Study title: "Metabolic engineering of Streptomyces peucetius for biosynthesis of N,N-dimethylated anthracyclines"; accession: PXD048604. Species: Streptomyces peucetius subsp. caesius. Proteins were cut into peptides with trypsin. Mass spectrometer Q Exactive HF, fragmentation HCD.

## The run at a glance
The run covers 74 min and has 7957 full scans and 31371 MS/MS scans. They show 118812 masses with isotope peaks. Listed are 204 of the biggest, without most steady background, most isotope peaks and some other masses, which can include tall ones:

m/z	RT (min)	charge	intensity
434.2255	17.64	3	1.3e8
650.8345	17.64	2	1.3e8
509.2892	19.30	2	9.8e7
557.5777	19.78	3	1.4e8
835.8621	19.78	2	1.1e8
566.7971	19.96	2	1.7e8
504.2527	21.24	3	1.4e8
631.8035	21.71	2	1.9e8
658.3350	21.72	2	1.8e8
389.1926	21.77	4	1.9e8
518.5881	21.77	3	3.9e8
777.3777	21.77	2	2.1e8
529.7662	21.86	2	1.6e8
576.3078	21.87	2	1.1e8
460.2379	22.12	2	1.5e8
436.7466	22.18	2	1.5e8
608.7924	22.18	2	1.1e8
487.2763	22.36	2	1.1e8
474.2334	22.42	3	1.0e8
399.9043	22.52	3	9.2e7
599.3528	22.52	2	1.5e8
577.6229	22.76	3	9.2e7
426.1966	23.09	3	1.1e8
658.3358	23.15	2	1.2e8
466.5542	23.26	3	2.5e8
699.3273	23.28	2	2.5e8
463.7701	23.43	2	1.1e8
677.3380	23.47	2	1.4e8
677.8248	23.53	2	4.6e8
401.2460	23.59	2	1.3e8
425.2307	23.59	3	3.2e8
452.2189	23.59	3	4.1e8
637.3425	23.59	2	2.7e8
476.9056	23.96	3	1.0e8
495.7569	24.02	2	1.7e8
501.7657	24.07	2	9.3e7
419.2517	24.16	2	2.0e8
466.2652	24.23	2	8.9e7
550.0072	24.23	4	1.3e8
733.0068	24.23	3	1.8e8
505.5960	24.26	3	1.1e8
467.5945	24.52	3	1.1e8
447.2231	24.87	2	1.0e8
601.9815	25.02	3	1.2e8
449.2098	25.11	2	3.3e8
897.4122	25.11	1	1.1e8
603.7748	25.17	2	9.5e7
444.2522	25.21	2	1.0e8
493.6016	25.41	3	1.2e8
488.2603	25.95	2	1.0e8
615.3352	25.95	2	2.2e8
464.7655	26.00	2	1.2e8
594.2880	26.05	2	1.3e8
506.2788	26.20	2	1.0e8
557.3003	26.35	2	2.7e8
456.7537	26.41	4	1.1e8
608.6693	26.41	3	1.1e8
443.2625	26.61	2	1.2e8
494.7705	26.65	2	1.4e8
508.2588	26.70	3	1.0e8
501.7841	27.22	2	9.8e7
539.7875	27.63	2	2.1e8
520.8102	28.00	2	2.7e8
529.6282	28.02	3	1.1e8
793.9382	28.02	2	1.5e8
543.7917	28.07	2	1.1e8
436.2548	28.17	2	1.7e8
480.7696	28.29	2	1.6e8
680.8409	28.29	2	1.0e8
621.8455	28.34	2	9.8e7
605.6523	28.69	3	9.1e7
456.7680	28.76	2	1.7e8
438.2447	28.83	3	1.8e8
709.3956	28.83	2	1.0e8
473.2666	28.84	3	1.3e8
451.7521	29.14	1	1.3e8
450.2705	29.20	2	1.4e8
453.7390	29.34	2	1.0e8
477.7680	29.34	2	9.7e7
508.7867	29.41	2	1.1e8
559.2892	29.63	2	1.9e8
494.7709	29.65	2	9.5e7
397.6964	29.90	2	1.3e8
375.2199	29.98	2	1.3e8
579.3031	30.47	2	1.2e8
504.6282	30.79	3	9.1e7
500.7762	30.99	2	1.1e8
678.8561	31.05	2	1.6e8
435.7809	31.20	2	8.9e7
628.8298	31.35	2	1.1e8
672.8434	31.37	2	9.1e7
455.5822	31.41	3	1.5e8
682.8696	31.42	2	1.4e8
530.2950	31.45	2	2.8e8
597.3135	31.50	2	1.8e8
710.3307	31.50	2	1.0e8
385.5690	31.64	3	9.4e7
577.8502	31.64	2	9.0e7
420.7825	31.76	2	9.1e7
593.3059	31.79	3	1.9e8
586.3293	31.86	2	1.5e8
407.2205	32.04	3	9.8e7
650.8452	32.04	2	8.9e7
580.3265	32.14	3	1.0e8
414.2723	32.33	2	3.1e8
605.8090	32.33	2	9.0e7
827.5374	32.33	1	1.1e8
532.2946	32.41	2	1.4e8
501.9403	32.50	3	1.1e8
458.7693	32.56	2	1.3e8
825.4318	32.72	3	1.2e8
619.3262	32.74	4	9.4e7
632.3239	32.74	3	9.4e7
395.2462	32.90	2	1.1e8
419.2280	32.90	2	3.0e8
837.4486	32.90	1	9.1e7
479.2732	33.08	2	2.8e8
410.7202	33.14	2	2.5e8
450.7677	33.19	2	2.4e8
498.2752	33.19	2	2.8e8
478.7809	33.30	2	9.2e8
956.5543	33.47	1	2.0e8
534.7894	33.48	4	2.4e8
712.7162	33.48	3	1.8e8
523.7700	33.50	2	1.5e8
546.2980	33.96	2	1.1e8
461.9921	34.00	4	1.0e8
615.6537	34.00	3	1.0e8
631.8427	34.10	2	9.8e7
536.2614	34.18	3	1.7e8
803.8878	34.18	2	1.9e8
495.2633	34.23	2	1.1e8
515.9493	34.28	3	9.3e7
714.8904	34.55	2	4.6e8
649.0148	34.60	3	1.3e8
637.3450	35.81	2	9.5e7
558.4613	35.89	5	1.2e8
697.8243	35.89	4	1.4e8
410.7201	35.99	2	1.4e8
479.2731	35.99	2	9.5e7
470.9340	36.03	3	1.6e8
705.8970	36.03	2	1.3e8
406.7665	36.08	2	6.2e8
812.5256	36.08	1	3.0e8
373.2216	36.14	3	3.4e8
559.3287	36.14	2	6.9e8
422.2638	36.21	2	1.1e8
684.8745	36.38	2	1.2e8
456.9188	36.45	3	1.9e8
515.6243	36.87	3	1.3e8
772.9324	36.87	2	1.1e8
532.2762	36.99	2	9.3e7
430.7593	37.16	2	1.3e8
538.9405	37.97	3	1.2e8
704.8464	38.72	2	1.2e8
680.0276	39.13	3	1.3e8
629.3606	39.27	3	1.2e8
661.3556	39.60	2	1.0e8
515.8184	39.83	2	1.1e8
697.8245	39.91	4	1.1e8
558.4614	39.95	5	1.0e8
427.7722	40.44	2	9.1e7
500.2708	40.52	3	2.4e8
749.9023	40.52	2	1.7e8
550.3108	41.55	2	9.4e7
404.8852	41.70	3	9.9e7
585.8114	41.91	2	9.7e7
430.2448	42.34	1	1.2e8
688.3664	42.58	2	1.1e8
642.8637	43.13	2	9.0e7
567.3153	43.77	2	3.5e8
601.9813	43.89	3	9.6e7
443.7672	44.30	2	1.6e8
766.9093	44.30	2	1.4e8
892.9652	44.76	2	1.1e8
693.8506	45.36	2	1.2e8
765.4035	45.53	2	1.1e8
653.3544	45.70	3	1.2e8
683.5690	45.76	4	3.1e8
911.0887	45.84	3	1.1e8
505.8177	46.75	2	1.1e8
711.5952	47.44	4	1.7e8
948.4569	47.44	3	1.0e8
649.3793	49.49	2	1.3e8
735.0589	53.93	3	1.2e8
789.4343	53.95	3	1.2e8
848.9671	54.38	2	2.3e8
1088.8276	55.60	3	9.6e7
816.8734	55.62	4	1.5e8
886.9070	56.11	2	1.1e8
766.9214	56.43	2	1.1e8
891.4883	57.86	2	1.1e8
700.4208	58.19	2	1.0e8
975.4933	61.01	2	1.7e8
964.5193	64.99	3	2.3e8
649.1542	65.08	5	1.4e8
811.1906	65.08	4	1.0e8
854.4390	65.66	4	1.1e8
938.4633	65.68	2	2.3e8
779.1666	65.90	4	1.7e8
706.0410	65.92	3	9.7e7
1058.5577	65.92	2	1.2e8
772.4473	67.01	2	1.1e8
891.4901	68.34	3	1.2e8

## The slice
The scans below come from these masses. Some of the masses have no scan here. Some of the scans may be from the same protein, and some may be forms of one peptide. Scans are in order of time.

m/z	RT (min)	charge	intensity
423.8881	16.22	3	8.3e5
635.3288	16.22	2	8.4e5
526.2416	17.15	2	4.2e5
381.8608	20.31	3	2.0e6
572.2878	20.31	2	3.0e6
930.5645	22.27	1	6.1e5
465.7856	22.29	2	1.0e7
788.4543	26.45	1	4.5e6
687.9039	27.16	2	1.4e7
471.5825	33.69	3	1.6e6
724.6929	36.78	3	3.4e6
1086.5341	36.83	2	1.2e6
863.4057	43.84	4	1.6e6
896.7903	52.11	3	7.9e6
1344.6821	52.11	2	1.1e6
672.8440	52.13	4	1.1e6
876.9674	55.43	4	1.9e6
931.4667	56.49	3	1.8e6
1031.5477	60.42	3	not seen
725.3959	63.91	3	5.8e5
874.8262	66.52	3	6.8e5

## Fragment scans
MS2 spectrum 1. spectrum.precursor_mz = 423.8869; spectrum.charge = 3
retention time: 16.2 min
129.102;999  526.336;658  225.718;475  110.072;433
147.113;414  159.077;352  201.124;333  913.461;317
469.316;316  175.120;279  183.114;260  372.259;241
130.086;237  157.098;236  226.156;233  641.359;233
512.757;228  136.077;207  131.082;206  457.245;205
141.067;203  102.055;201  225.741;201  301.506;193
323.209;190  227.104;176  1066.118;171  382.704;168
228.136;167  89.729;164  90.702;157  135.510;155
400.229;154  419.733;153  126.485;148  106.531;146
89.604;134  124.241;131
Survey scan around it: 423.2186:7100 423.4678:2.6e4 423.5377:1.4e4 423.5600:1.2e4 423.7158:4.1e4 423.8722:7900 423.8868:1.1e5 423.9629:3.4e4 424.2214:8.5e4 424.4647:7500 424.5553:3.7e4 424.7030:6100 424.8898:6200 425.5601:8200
Labelled peaks: 147.113 is y1 | 372.259 is y3 | 469.316 is y4 | 526.336 is y5 | 641.359 is y6 | 913.461 is y10 | 457.245 is y10++ | 228.136 is b3 | 129.102 is y1-H2O | 130.086 is y1-NH3 | 512.757 is y11-H2O++ | 323.209 is internal PPK | 102.055 is immonium E
Best match: AGVEGGGTDGPPKK, probability 99%

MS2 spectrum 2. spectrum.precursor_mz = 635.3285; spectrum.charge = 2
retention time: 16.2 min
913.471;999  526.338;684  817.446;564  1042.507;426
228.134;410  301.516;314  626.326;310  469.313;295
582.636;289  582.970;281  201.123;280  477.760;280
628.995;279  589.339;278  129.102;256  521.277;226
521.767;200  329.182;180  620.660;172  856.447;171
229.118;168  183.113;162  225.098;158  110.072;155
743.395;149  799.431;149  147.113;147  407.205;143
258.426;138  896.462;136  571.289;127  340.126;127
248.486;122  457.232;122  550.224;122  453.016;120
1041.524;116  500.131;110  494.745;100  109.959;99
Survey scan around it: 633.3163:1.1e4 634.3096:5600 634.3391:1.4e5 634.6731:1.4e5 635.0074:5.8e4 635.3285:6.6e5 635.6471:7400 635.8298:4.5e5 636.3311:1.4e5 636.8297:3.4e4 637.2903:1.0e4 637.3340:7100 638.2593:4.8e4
Same neutral mass as scan 1, at another charge and at about the same time. Recurring here: scan 1's b3, y1, y4, y5 and y10.
Labelled peaks: 147.113 is y1 | 469.313 is y4 | 526.338 is y5 | 799.431 is y8 | 856.447 is y9 | 913.471 is y10 | 457.232 is y10++ | 1042.507 is y11 | 521.767 is y11++ | 571.289 is y12++ | 228.134 is b3 | 129.102 is y1-H2O | 896.462 is y10-NH3 | 626.326 is prec-H2O++ | 201.123 is internal VE-CO | 229.118 is internal VE
Best match: AGVEGGGTDGPPKK, probability 99%

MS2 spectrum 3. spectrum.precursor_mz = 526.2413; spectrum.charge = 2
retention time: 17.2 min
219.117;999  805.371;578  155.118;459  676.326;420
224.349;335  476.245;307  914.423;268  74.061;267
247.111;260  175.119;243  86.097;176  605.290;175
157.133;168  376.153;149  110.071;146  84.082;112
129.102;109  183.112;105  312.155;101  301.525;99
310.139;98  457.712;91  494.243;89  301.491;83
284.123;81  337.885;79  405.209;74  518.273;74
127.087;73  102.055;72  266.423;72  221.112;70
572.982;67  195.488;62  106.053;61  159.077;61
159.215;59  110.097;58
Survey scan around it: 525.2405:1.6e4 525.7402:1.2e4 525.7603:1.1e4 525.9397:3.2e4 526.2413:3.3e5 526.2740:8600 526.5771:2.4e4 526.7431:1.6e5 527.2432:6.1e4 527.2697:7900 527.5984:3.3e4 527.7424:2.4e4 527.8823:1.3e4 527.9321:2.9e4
Labelled peaks: 175.119 is y1 | 405.209 is y3 | 476.245 is y4 | 605.290 is y5 | 676.326 is y6 | 805.371 is y7 | 247.111 is b2 | 376.153 is b3 | 183.112 is b2-CH4SO | 312.155 is b3-CH4SO | 219.117 is a2 | 494.243 is prec-CH4SO++ | 74.061 is immonium T | 102.055 is immonium E
Best match: M(+15.99)VEAEATER, probability 99%

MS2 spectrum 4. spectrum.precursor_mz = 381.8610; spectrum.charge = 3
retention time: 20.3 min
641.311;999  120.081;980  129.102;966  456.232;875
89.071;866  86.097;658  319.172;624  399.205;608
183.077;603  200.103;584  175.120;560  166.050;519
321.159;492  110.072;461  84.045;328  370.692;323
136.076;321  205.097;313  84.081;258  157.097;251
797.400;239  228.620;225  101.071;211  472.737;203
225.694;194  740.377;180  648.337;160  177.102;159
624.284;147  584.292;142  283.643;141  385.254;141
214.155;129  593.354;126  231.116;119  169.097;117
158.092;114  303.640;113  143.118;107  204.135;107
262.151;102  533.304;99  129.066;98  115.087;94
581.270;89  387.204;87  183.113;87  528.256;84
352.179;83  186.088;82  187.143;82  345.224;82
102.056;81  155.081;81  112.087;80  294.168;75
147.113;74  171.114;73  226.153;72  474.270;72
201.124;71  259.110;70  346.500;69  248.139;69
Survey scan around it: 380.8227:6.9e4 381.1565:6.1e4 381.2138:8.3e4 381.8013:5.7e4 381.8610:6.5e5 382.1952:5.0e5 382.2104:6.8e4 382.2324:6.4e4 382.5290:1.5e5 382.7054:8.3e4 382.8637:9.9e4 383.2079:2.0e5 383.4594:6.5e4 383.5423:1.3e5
Labelled peaks: 175.120 is y1 | 262.151 is y2 | 319.172 is y3 | 456.232 is y4 | 228.620 is y4++ | 584.292 is y5 | 641.311 is y6 | 321.159 is y6++ | 740.377 is y7 | 370.692 is y7++ | 797.400 is y8 | 399.205 is y8++ | 472.737 is y9++ | 200.103 is b2 | 158.092 is y1-NH3 | 283.643 is y5-H2O++ | 624.284 is y6-NH3 | 528.256 is y10-NH3++ | 183.077 is b2-NH3 | 129.102 is internal GV-CO | 157.097 is internal GV | 177.102 is internal FG-CO | 186.088 is internal GQ | 205.097 is internal FG | 84.045 is immonium Q-NH3 | 101.071 is immonium Q | 110.072 is immonium H | 112.087 is immonium R-NH3 | 120.081 is immonium F
Best match: AQFGVGQHGSR, probability 99%

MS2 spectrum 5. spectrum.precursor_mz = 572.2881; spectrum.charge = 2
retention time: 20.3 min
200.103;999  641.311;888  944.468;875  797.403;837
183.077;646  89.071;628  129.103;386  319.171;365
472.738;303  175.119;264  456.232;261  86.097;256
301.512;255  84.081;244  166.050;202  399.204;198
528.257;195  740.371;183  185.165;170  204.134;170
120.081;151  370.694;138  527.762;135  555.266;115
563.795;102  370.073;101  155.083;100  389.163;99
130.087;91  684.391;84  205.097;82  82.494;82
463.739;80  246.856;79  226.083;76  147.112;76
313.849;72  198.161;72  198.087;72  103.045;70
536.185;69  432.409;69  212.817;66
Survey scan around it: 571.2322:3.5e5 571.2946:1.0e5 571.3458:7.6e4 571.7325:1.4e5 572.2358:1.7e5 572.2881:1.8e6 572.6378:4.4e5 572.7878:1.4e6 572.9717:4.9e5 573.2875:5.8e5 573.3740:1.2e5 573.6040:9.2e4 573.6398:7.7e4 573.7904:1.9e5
The same neutral mass as scan 4, in a different charge state and at about the same time. The peaks in common include that scan's y3, y4, y6, y7, y7++, y8, y8++ and y9++.
Labelled peaks: 175.119 is y1 | 319.171 is y3 | 456.232 is y4 | 641.311 is y6 | 740.371 is y7 | 370.694 is y7++ | 797.403 is y8 | 399.204 is y8++ | 944.468 is y9 | 472.738 is y9++ | 200.103 is b2 | 463.739 is y9-H2O++ | 527.762 is y10-H2O++ | 528.257 is y10-NH3++ | 183.077 is b2-NH3 | 205.097 is internal FG | 120.081 is immonium F
Best match: AQFGVGQHGSR, probability 99%

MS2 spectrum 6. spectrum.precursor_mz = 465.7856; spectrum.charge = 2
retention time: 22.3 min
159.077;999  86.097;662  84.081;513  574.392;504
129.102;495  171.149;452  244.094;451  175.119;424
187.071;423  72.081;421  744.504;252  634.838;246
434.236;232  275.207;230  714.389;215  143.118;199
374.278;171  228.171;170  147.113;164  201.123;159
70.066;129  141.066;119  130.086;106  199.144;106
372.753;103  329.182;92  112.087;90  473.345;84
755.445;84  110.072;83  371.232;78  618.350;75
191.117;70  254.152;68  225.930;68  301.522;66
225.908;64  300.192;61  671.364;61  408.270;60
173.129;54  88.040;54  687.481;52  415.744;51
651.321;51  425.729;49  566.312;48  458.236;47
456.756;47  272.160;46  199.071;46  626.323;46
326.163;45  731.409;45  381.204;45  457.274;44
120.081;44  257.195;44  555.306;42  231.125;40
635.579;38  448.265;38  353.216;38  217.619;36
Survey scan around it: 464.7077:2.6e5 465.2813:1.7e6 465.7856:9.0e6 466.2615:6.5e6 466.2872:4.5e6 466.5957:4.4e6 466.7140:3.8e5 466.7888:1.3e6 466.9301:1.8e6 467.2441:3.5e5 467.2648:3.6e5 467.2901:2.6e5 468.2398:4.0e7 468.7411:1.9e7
Labelled peaks: 147.113 is y1 | 275.207 is y2 | 374.278 is y3 | 473.345 is y4 | 574.392 is y5 | 687.481 is y6 | 744.504 is y7 | 372.753 is y7++ | 408.270 is y8++ | 187.071 is b2 | 244.094 is b3 | 129.102 is y1-H2O | 130.086 is y1-NH3 | 257.195 is y2-H2O | 88.040 is a1 | 159.077 is a2 | 457.274 is prec-NH3++ | 171.149 is internal VV-CO | 173.129 is internal TV-CO | 199.144 is internal VV | 201.123 is internal TV | 228.171 is internal VK | 254.152 is internal GIT-H2O | 272.160 is internal GIT | 300.192 is internal TVV | 371.232 is internal GITV | 72.081 is immonium V | 84.081 is immonium K-NH3 | 86.097 is immonium L/I
Best match: DAGITVVKK, probability 99%

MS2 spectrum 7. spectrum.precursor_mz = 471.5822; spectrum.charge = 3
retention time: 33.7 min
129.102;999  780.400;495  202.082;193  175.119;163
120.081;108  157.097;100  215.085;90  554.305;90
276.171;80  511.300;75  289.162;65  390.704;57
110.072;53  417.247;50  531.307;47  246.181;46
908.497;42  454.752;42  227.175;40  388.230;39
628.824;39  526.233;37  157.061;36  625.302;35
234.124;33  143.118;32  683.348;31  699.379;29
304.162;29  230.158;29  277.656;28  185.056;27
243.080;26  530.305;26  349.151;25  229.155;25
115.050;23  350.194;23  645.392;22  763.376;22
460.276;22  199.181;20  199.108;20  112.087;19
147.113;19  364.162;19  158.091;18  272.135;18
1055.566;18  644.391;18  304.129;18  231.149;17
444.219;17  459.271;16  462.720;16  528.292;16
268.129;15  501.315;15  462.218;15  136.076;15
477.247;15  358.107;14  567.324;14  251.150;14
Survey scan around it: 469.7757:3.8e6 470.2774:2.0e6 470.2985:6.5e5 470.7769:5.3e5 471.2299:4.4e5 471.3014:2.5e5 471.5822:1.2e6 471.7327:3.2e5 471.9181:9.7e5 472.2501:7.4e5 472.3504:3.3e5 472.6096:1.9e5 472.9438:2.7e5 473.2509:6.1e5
Labelled peaks: 175.119 is y1 | 304.162 is y2 | 417.247 is y3 | 554.305 is y4 | 277.656 is y4++ | 683.348 is y5 | 780.400 is y6 | 390.704 is y6++ | 908.497 is y7 | 454.752 is y7++ | 1055.566 is y8 | 628.824 is y10++ | 157.097 is b2 | 158.091 is y1-NH3 | 763.376 is y6-NH3 | 129.102 is a2 | 202.082 is internal SN | 251.150 is internal HL | 276.171 is internal FK | 349.151 is internal SNF | 364.162 is internal PEH | 477.247 is internal SNFK | 110.072 is immonium H | 112.087 is immonium R-NH3 | 120.081 is immonium F
Best match: GVSNFKPEHLER, probability 99%

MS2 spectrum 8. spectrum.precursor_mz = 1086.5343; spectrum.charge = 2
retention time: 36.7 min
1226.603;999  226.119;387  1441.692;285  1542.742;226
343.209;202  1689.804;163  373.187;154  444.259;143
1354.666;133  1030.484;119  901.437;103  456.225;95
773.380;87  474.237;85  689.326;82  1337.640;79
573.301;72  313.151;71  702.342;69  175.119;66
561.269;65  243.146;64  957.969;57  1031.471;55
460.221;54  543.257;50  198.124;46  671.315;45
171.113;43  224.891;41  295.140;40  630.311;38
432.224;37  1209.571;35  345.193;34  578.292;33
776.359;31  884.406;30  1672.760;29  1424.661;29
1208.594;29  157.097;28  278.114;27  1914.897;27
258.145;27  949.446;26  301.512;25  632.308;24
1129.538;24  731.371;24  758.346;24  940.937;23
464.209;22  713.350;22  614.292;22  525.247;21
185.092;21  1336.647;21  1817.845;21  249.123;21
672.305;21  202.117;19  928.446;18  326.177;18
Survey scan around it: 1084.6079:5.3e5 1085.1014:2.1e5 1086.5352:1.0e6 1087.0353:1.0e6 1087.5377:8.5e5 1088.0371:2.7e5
Labelled peaks: 175.119 is y1 | 343.209 is y3 | 444.259 is y4 | 573.301 is y5 | 702.342 is y6 | 773.380 is y7 | 901.437 is y8 | 1030.484 is y9 | 1129.538 is y10 | 1226.603 is y11 | 1354.666 is y12 | 1441.692 is y13 | 1542.742 is y14 | 1689.804 is y15 | 957.969 is y17++ | 171.113 is b2 | 258.145 is b3 | 731.371 is b7 | 884.406 is y8-NH3 | 1208.594 is y11-H2O | 1209.571 is y11-NH3 | 1336.647 is y12-H2O | 1337.640 is y12-NH3 | 1424.661 is y13-NH3 | 949.446 is y17-NH3++ | 928.446 is b9-H2O | 157.097 is internal SP-CO | 185.092 is internal SP | 198.124 is internal PQ-CO | 226.119 is internal PQ | 249.123 is internal FT | 295.140 is internal SPQ-H2O | 313.151 is internal SPQ | 373.187 is internal PQF | 460.221 is internal SPQF | 474.237 is internal PQFT | 561.269 is internal PQFTS | 689.326 is internal PQFTSQ
Best match: AVSPQFTSQPVEQAEETPAR, probability 99%

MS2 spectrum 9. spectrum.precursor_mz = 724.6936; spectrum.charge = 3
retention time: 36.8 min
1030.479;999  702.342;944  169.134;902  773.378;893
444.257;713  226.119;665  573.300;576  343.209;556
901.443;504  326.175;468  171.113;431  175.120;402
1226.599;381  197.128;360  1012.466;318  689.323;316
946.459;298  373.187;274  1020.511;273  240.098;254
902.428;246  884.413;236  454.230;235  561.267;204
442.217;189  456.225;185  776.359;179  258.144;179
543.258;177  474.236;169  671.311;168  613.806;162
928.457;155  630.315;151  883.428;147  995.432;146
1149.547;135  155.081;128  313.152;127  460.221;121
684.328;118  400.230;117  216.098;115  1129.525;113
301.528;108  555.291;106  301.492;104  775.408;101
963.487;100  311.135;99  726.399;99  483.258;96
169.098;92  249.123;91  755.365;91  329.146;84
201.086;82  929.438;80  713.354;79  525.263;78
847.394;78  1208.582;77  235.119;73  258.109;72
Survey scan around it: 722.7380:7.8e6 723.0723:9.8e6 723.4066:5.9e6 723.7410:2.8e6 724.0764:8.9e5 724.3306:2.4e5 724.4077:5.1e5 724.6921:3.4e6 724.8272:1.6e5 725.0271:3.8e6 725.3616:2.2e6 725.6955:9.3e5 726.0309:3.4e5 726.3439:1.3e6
Same neutral mass as scan 8, at another charge and at about the same time. The peaks in common include scan 8's y3, y4, y5, y6, y7, y8, y9 and y11.
Labelled peaks: 175.120 is y1 | 343.209 is y3 | 444.257 is y4 | 573.300 is y5 | 702.342 is y6 | 773.378 is y7 | 901.443 is y8 | 1030.479 is y9 | 1226.599 is y11 | 613.806 is y11++ | 171.113 is b2 | 258.144 is b3 | 483.258 is b5 | 946.459 is b9 | 555.291 is y5-H2O | 684.328 is y6-H2O | 755.365 is y7-H2O | 883.428 is y8-H2O | 884.413 is y8-NH3 | 442.217 is y8-H2O++ | 1012.466 is y9-H2O | 1208.582 is y11-H2O | 713.354 is b7-H2O | 928.457 is b9-H2O | 929.438 is b9-NH3 | 169.098 is internal PA | 169.134 is internal PV-CO | 197.128 is internal PV | 201.086 is internal AE | 216.098 is internal SQ | 226.119 is internal PQ | 240.098 is internal EQ-H2O | 249.123 is internal FT | 258.109 is internal EQ | 311.135 is internal EQA-H2O | 313.152 is internal SPQ | 329.146 is internal EQA | 373.187 is internal PQF | 454.230 is internal QPVE | 460.221 is internal SPQF | 474.236 is internal PQFT | 525.263 is internal PVEQA | 561.267 is internal PQFTS | 689.323 is internal PQFTSQ
Best match: AVSPQFTSQPVEQAEETPAR, probability 99%

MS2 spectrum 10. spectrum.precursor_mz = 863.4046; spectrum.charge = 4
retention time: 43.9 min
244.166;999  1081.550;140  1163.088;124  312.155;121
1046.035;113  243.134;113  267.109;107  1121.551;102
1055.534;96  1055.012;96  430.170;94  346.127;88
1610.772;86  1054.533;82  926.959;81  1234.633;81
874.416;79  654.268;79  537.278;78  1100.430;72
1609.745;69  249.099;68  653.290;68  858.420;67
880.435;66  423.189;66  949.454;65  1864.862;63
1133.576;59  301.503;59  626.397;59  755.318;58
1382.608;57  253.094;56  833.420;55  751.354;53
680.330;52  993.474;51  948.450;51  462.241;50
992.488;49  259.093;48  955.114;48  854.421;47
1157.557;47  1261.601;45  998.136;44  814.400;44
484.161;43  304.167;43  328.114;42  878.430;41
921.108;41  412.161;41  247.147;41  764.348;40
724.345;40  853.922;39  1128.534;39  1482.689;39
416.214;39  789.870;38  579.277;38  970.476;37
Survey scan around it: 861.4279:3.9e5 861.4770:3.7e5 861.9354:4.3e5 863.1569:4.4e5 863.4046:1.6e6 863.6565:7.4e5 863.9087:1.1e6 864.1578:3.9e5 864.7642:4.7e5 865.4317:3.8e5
Labelled peaks: 244.166 is y2 | 416.214 is y4 | 579.277 is y5 | 680.330 is y6 | 751.354 is y7 | 992.488 is y9 | 1121.551 is y10 | 1234.633 is y11 | 814.400 is y16++ | 878.430 is y18++ | 926.959 is y19++ | 970.476 is y20++ | 1054.533 is y22++ | 921.108 is y28+++ | 243.134 is b2 | 1610.772 is y16-NH3 | 312.155 is b3-H2O | 253.094 is internal HD | 259.093 is internal EE | 328.114 is internal SEE-H2O | 346.127 is internal SEE | 484.161 is internal C(+57.02)AHD
Best match: ELSEETGLC(+57.02)AHDPASPGAAGGAHLEQLATYGDPK at M+1, probability 90%

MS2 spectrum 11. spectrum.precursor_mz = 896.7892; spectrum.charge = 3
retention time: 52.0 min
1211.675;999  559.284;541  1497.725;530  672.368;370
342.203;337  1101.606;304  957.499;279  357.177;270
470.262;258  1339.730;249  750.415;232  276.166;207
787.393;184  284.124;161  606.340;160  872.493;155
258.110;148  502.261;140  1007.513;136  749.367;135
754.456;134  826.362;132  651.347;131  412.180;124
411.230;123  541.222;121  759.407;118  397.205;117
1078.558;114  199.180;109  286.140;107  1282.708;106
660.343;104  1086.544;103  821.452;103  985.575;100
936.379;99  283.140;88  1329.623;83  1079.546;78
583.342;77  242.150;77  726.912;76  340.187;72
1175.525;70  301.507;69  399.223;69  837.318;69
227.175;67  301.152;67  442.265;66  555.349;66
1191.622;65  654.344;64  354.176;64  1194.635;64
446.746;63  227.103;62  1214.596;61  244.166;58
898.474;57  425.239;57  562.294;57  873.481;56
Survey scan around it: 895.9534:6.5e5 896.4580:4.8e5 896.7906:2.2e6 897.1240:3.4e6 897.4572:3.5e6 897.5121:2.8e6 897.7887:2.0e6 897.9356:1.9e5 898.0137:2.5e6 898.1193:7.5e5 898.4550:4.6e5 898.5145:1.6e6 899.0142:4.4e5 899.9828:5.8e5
Labelled peaks: 276.166 is y2 | 502.261 is y4 | 559.284 is y5 | 672.368 is y6 | 787.393 is y7 | 957.499 is y9 | 1086.544 is y10 | 1214.596 is y11 | 1329.623 is y12 | 1497.725 is y14 | 749.367 is y14++ | 354.176 is b4 | 651.347 is b7 | 750.415 is b8 | 821.452 is b9 | 1007.513 is b11 | 1078.558 is b12 | 1191.622 is b13 | 242.150 is internal VAA | 258.110 is internal AAD | 283.140 is internal PAN | 284.124 is internal PAD | 286.140 is internal GLD | 342.203 is internal LDI | 357.177 is internal VAAD | 399.223 is internal GLDI | 412.180 is internal PADQ | 541.222 is internal PADQE
Best match: APANPTVVAADAIPADQEGLDIGPETR, probability 99%

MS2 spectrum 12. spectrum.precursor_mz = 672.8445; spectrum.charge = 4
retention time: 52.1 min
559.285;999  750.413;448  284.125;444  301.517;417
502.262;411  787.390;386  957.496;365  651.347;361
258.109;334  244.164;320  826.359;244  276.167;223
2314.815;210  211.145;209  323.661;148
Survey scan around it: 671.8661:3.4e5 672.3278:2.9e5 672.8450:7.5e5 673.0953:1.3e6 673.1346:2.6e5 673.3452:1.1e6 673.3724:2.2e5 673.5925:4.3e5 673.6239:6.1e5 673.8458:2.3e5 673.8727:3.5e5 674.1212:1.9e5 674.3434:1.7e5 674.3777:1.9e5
The same neutral mass as scan 11, at another charge and at about the same time. The peaks in common include scan 11's b7, b8, y2, y4, y5, y7 and y9.
Labelled peaks: 276.167 is y2 | 502.262 is y4 | 559.285 is y5 | 787.390 is y7 | 957.496 is y9 | 651.347 is b7 | 750.413 is b8 | 211.145 is internal IP | 258.109 is internal QE | 284.125 is internal PAD
Best match: APANPTVVAADAIPADQEGLDIGPETR, probability 90%

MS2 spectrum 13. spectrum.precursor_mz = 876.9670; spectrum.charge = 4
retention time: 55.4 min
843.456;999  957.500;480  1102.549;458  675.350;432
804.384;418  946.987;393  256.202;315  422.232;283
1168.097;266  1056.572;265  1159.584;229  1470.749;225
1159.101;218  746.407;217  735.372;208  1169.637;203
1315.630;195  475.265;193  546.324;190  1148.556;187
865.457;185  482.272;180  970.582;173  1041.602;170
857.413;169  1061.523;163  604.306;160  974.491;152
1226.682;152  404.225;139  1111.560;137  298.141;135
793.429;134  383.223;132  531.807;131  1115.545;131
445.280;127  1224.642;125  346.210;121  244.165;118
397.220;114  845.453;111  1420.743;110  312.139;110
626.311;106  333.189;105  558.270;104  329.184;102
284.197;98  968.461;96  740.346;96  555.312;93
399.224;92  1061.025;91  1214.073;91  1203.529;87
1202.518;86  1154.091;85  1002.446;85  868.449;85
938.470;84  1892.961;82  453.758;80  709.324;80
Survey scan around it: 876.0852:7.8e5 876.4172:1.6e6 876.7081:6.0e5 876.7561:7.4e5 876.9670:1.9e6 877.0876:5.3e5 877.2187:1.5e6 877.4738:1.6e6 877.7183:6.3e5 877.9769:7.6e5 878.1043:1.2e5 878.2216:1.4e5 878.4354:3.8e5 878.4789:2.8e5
Labelled peaks: 346.210 is y3 | 445.280 is y4 | 546.324 is y5 | 746.407 is y7 | 843.456 is y8 | 422.232 is y8++ | 957.500 is y9 | 1056.572 is y10 | 1169.637 is y11 | 793.429 is b7 | 397.220 is b7++ | 453.758 is b8++ | 482.272 is b9++ | 531.807 is b10++ | 1420.743 is b14 | 865.457 is b17++ | 1892.961 is b18 | 946.987 is b18++ | 1061.025 is b20++ | 1111.560 is b21++ | 1168.097 is b22++ | 1224.642 is b23++ | 329.184 is y3-NH3 | 938.470 is b18-NH3++ | 1102.549 is b21-H2O++ | 1159.101 is b22-H2O++ | 1159.584 is b22-NH3++ | 1470.749 is b28-H2O++ | 284.197 is internal GII | 298.141 is internal PAE | 626.311 is internal PAETVQ | 1061.523 is b20++ isotope
Best match: LTDRHGIIGVGSVDATHYPMTLIVNPAETVQAK at M+1, probability 99%

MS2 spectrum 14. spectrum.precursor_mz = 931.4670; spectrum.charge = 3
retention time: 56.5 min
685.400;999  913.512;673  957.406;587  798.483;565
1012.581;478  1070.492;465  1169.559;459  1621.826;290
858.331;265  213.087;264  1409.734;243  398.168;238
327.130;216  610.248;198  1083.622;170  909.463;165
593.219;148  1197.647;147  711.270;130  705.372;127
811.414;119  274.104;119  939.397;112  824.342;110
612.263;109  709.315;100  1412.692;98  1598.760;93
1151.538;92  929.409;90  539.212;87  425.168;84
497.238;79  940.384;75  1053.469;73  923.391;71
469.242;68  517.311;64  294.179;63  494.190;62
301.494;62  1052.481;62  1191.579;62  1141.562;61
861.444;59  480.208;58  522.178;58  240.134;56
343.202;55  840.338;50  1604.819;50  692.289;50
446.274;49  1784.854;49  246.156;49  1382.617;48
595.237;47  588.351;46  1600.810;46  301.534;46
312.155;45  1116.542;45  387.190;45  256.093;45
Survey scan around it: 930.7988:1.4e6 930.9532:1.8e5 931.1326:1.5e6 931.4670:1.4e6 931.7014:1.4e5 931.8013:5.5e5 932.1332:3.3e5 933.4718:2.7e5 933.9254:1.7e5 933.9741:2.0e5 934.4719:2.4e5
Labelled peaks: 246.156 is y2 | 446.274 is y4 | 517.311 is y5 | 588.351 is y6 | 685.400 is y7 | 343.202 is y7++ | 798.483 is y8 | 913.512 is y9 | 1012.581 is y10 | 1083.622 is y11 | 1197.647 is y12 | 1409.734 is y14 | 705.372 is y14++ | 1621.826 is y16 | 811.414 is y16++ | 711.270 is b7 | 858.331 is b8 | 957.406 is b9 | 1070.492 is b10 | 1169.559 is b11 | 840.338 is b8-H2O | 939.397 is b9-H2O | 940.384 is b9-NH3 | 1052.481 is b10-H2O | 1053.469 is b10-NH3 | 1151.538 is b11-H2O | 929.409 is a9 | 1141.562 is a11 | 213.087 is internal PD | 240.134 is internal PAA | 312.155 is internal VPD | 327.130 is internal PDN | 398.168 is internal PDNA | 425.168 is internal PDPD | 497.238 is internal PDNAV | 539.212 is internal PDPDN | 610.248 is internal PDPDNA | 612.263 is internal PDNAVD
Best match: GHGTENDFVIVPDPDNAVDLPAATVAR at M+2, probability 99%

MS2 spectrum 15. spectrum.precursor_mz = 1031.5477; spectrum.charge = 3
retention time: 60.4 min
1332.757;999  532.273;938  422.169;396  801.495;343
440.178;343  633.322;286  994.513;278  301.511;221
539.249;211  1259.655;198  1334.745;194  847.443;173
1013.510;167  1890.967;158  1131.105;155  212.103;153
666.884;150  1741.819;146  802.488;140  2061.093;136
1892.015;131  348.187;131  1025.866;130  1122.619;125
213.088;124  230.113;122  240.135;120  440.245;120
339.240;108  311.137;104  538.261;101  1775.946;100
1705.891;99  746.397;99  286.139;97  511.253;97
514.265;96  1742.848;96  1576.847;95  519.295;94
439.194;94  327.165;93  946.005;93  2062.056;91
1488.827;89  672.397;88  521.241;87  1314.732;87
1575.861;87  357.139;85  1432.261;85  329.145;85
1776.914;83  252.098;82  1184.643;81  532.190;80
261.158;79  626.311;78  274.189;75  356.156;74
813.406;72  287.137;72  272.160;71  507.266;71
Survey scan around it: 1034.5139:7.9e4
Labelled peaks: 261.158 is y3 | 348.187 is y4 | 532.273 is y6 | 633.322 is y7 | 746.397 is y8 | 847.443 is y9 | 994.513 is y10 | 1122.619 is y11 | 1332.757 is y13 | 666.884 is y13++ | 1488.827 is y15 | 1575.861 is y16 | 1775.946 is y18 | 1890.967 is y19 | 946.005 is y19++ | 2061.093 is y21 | 1131.105 is y23++ | 1259.655 is y26++ | 230.113 is b2 | 287.137 is b3 | 514.265 is y6-H2O | 1314.732 is y13-H2O | 212.103 is b2-H2O | 213.088 is b2-NH3 | 356.156 is b4-H2O | 357.139 is b4-NH3 | 813.406 is b9-H2O | 1013.510 is b11-H2O | 1742.848 is b19-NH3 | 272.160 is internal TVA | 286.139 is internal AVD | 329.145 is internal PSSG | 339.240 is internal PLK
Best match: QTGSTVGSITVAVDAESGVPLKFTLTPSSGGK at M+1, probability 99%

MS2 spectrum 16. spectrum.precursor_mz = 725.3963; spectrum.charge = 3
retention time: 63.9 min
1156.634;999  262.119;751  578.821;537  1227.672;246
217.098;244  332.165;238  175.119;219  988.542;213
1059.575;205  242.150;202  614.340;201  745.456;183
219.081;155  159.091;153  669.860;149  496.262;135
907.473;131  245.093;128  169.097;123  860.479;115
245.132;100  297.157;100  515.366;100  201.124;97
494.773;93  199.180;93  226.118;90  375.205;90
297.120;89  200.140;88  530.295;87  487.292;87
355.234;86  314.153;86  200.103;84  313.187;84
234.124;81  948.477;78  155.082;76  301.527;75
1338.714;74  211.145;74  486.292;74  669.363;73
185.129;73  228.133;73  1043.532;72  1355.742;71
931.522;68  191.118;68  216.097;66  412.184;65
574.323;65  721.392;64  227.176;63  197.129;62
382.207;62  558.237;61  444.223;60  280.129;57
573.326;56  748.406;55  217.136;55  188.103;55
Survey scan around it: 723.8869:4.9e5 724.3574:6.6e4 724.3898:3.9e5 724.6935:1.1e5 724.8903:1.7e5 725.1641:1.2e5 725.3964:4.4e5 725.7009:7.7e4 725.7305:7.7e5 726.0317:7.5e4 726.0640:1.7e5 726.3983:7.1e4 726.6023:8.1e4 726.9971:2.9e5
Labelled peaks: 175.119 is y1 | 515.366 is y4 | 745.456 is y6 | 860.479 is y7 | 931.522 is y8 | 988.542 is y9 | 494.773 is y9++ | 1059.575 is y10 | 530.295 is y10++ | 1156.634 is y11 | 578.821 is y11++ | 1227.672 is y12 | 614.340 is y12++ | 1355.742 is y13 | 262.119 is b2 | 375.205 is b3 | 1338.714 is y13-NH3 | 669.363 is y13-H2O++ | 669.860 is y13-NH3++ | 245.093 is b2-NH3 | 444.223 is b4-H2O | 234.124 is a2 | 169.097 is internal AP | 199.180 is internal LL-CO | 200.103 is internal QA | 200.140 is internal NL-CO | 201.124 is internal LS | 217.136 is internal ML-CO | 219.081 is internal SM | 226.118 is internal PAG | 227.176 is internal LL | 228.133 is internal NL | 242.150 is internal LQ | 245.132 is internal ML | 297.157 is internal QAP | 313.187 is internal LQA | 314.153 is internal LSM-H2O | 332.165 is internal LSM | 355.234 is internal LLQ | 412.184 is internal PAGAD
Best match: FNLSMLLQAPAGADTEKLVR, probability 99%

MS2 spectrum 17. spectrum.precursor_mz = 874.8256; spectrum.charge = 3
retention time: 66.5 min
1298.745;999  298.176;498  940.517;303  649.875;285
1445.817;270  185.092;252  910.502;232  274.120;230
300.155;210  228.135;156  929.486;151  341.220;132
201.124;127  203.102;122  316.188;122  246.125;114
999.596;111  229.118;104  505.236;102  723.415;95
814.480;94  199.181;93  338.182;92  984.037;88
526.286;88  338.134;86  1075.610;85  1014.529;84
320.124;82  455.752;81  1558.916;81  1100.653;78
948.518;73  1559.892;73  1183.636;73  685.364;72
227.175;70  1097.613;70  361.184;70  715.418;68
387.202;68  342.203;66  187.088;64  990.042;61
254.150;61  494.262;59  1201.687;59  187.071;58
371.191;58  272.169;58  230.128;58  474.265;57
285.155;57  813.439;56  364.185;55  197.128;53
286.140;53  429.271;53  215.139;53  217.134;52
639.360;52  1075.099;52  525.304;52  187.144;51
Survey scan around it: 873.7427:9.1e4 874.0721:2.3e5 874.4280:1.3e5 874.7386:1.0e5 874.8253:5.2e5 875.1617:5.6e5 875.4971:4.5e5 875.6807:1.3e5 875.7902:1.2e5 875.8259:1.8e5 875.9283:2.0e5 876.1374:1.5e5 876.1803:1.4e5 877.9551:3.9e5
Labelled peaks: 361.184 is y3 | 474.265 is y4 | 715.418 is y6 | 999.596 is y9 | 1100.653 is y10 | 1201.687 is y11 | 1298.745 is y12 | 649.875 is y12++ | 1445.817 is y13 | 723.415 is y13++ | 1558.916 is y14 | 948.518 is y17++ | 984.037 is y18++ | 1097.613 is y20++ | 203.102 is b2 | 316.188 is b3 | 429.271 is b4 | 814.480 is b8 | 1075.099 is b20++ | 185.092 is b2-H2O | 298.176 is b3-H2O | 525.304 is b5-H2O | 526.286 is b5-NH3 | 639.360 is b6-NH3 | 187.071 is internal GE | 187.144 is internal TL-CO | 197.128 is internal TL-H2O | 199.181 is internal LL-CO | 215.139 is internal TL | 227.175 is internal LL | 228.135 is internal LN | 300.155 is internal PTT | 320.124 is internal SSY-H2O | 338.134 is internal SSY | 341.220 is internal LLN | 364.185 is internal SYL
Best match: TTLLNLASSYLFPTTGKVQILGER, probability 99%

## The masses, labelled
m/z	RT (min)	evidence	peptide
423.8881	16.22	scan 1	AGVEGGGTDGPPKK
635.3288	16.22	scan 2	AGVEGGGTDGPPKK
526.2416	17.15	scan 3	M(+15.99)VEAEATER
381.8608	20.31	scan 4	AQFGVGQHGSR
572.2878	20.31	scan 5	AQFGVGQHGSR
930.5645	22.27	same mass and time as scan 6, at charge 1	DAGITVVKK
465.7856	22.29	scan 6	DAGITVVKK
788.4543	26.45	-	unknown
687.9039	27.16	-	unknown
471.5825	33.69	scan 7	GVSNFKPEHLER
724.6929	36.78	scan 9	AVSPQFTSQPVEQAEETPAR
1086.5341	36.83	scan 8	AVSPQFTSQPVEQAEETPAR
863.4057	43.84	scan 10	ELSEETGLC(+57.02)AHDPASPGAAGGAHLEQLATYGDPK at M+1
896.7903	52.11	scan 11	APANPTVVAADAIPADQEGLDIGPETR
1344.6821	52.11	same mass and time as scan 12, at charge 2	APANPTVVAADAIPADQEGLDIGPETR
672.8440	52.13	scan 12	APANPTVVAADAIPADQEGLDIGPETR
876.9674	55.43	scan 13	LTDRHGIIGVGSVDATHYPMTLIVNPAETVQAK at M+1
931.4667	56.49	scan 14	GHGTENDFVIVPDPDNAVDLPAATVAR at M+2
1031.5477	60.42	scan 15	QTGSTVGSITVAVDAESGVPLKFTLTPSSGGK at M+1
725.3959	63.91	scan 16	FNLSMLLQAPAGADTEKLVR
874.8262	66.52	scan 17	TTLLNLASSYLFPTTGKVQILGER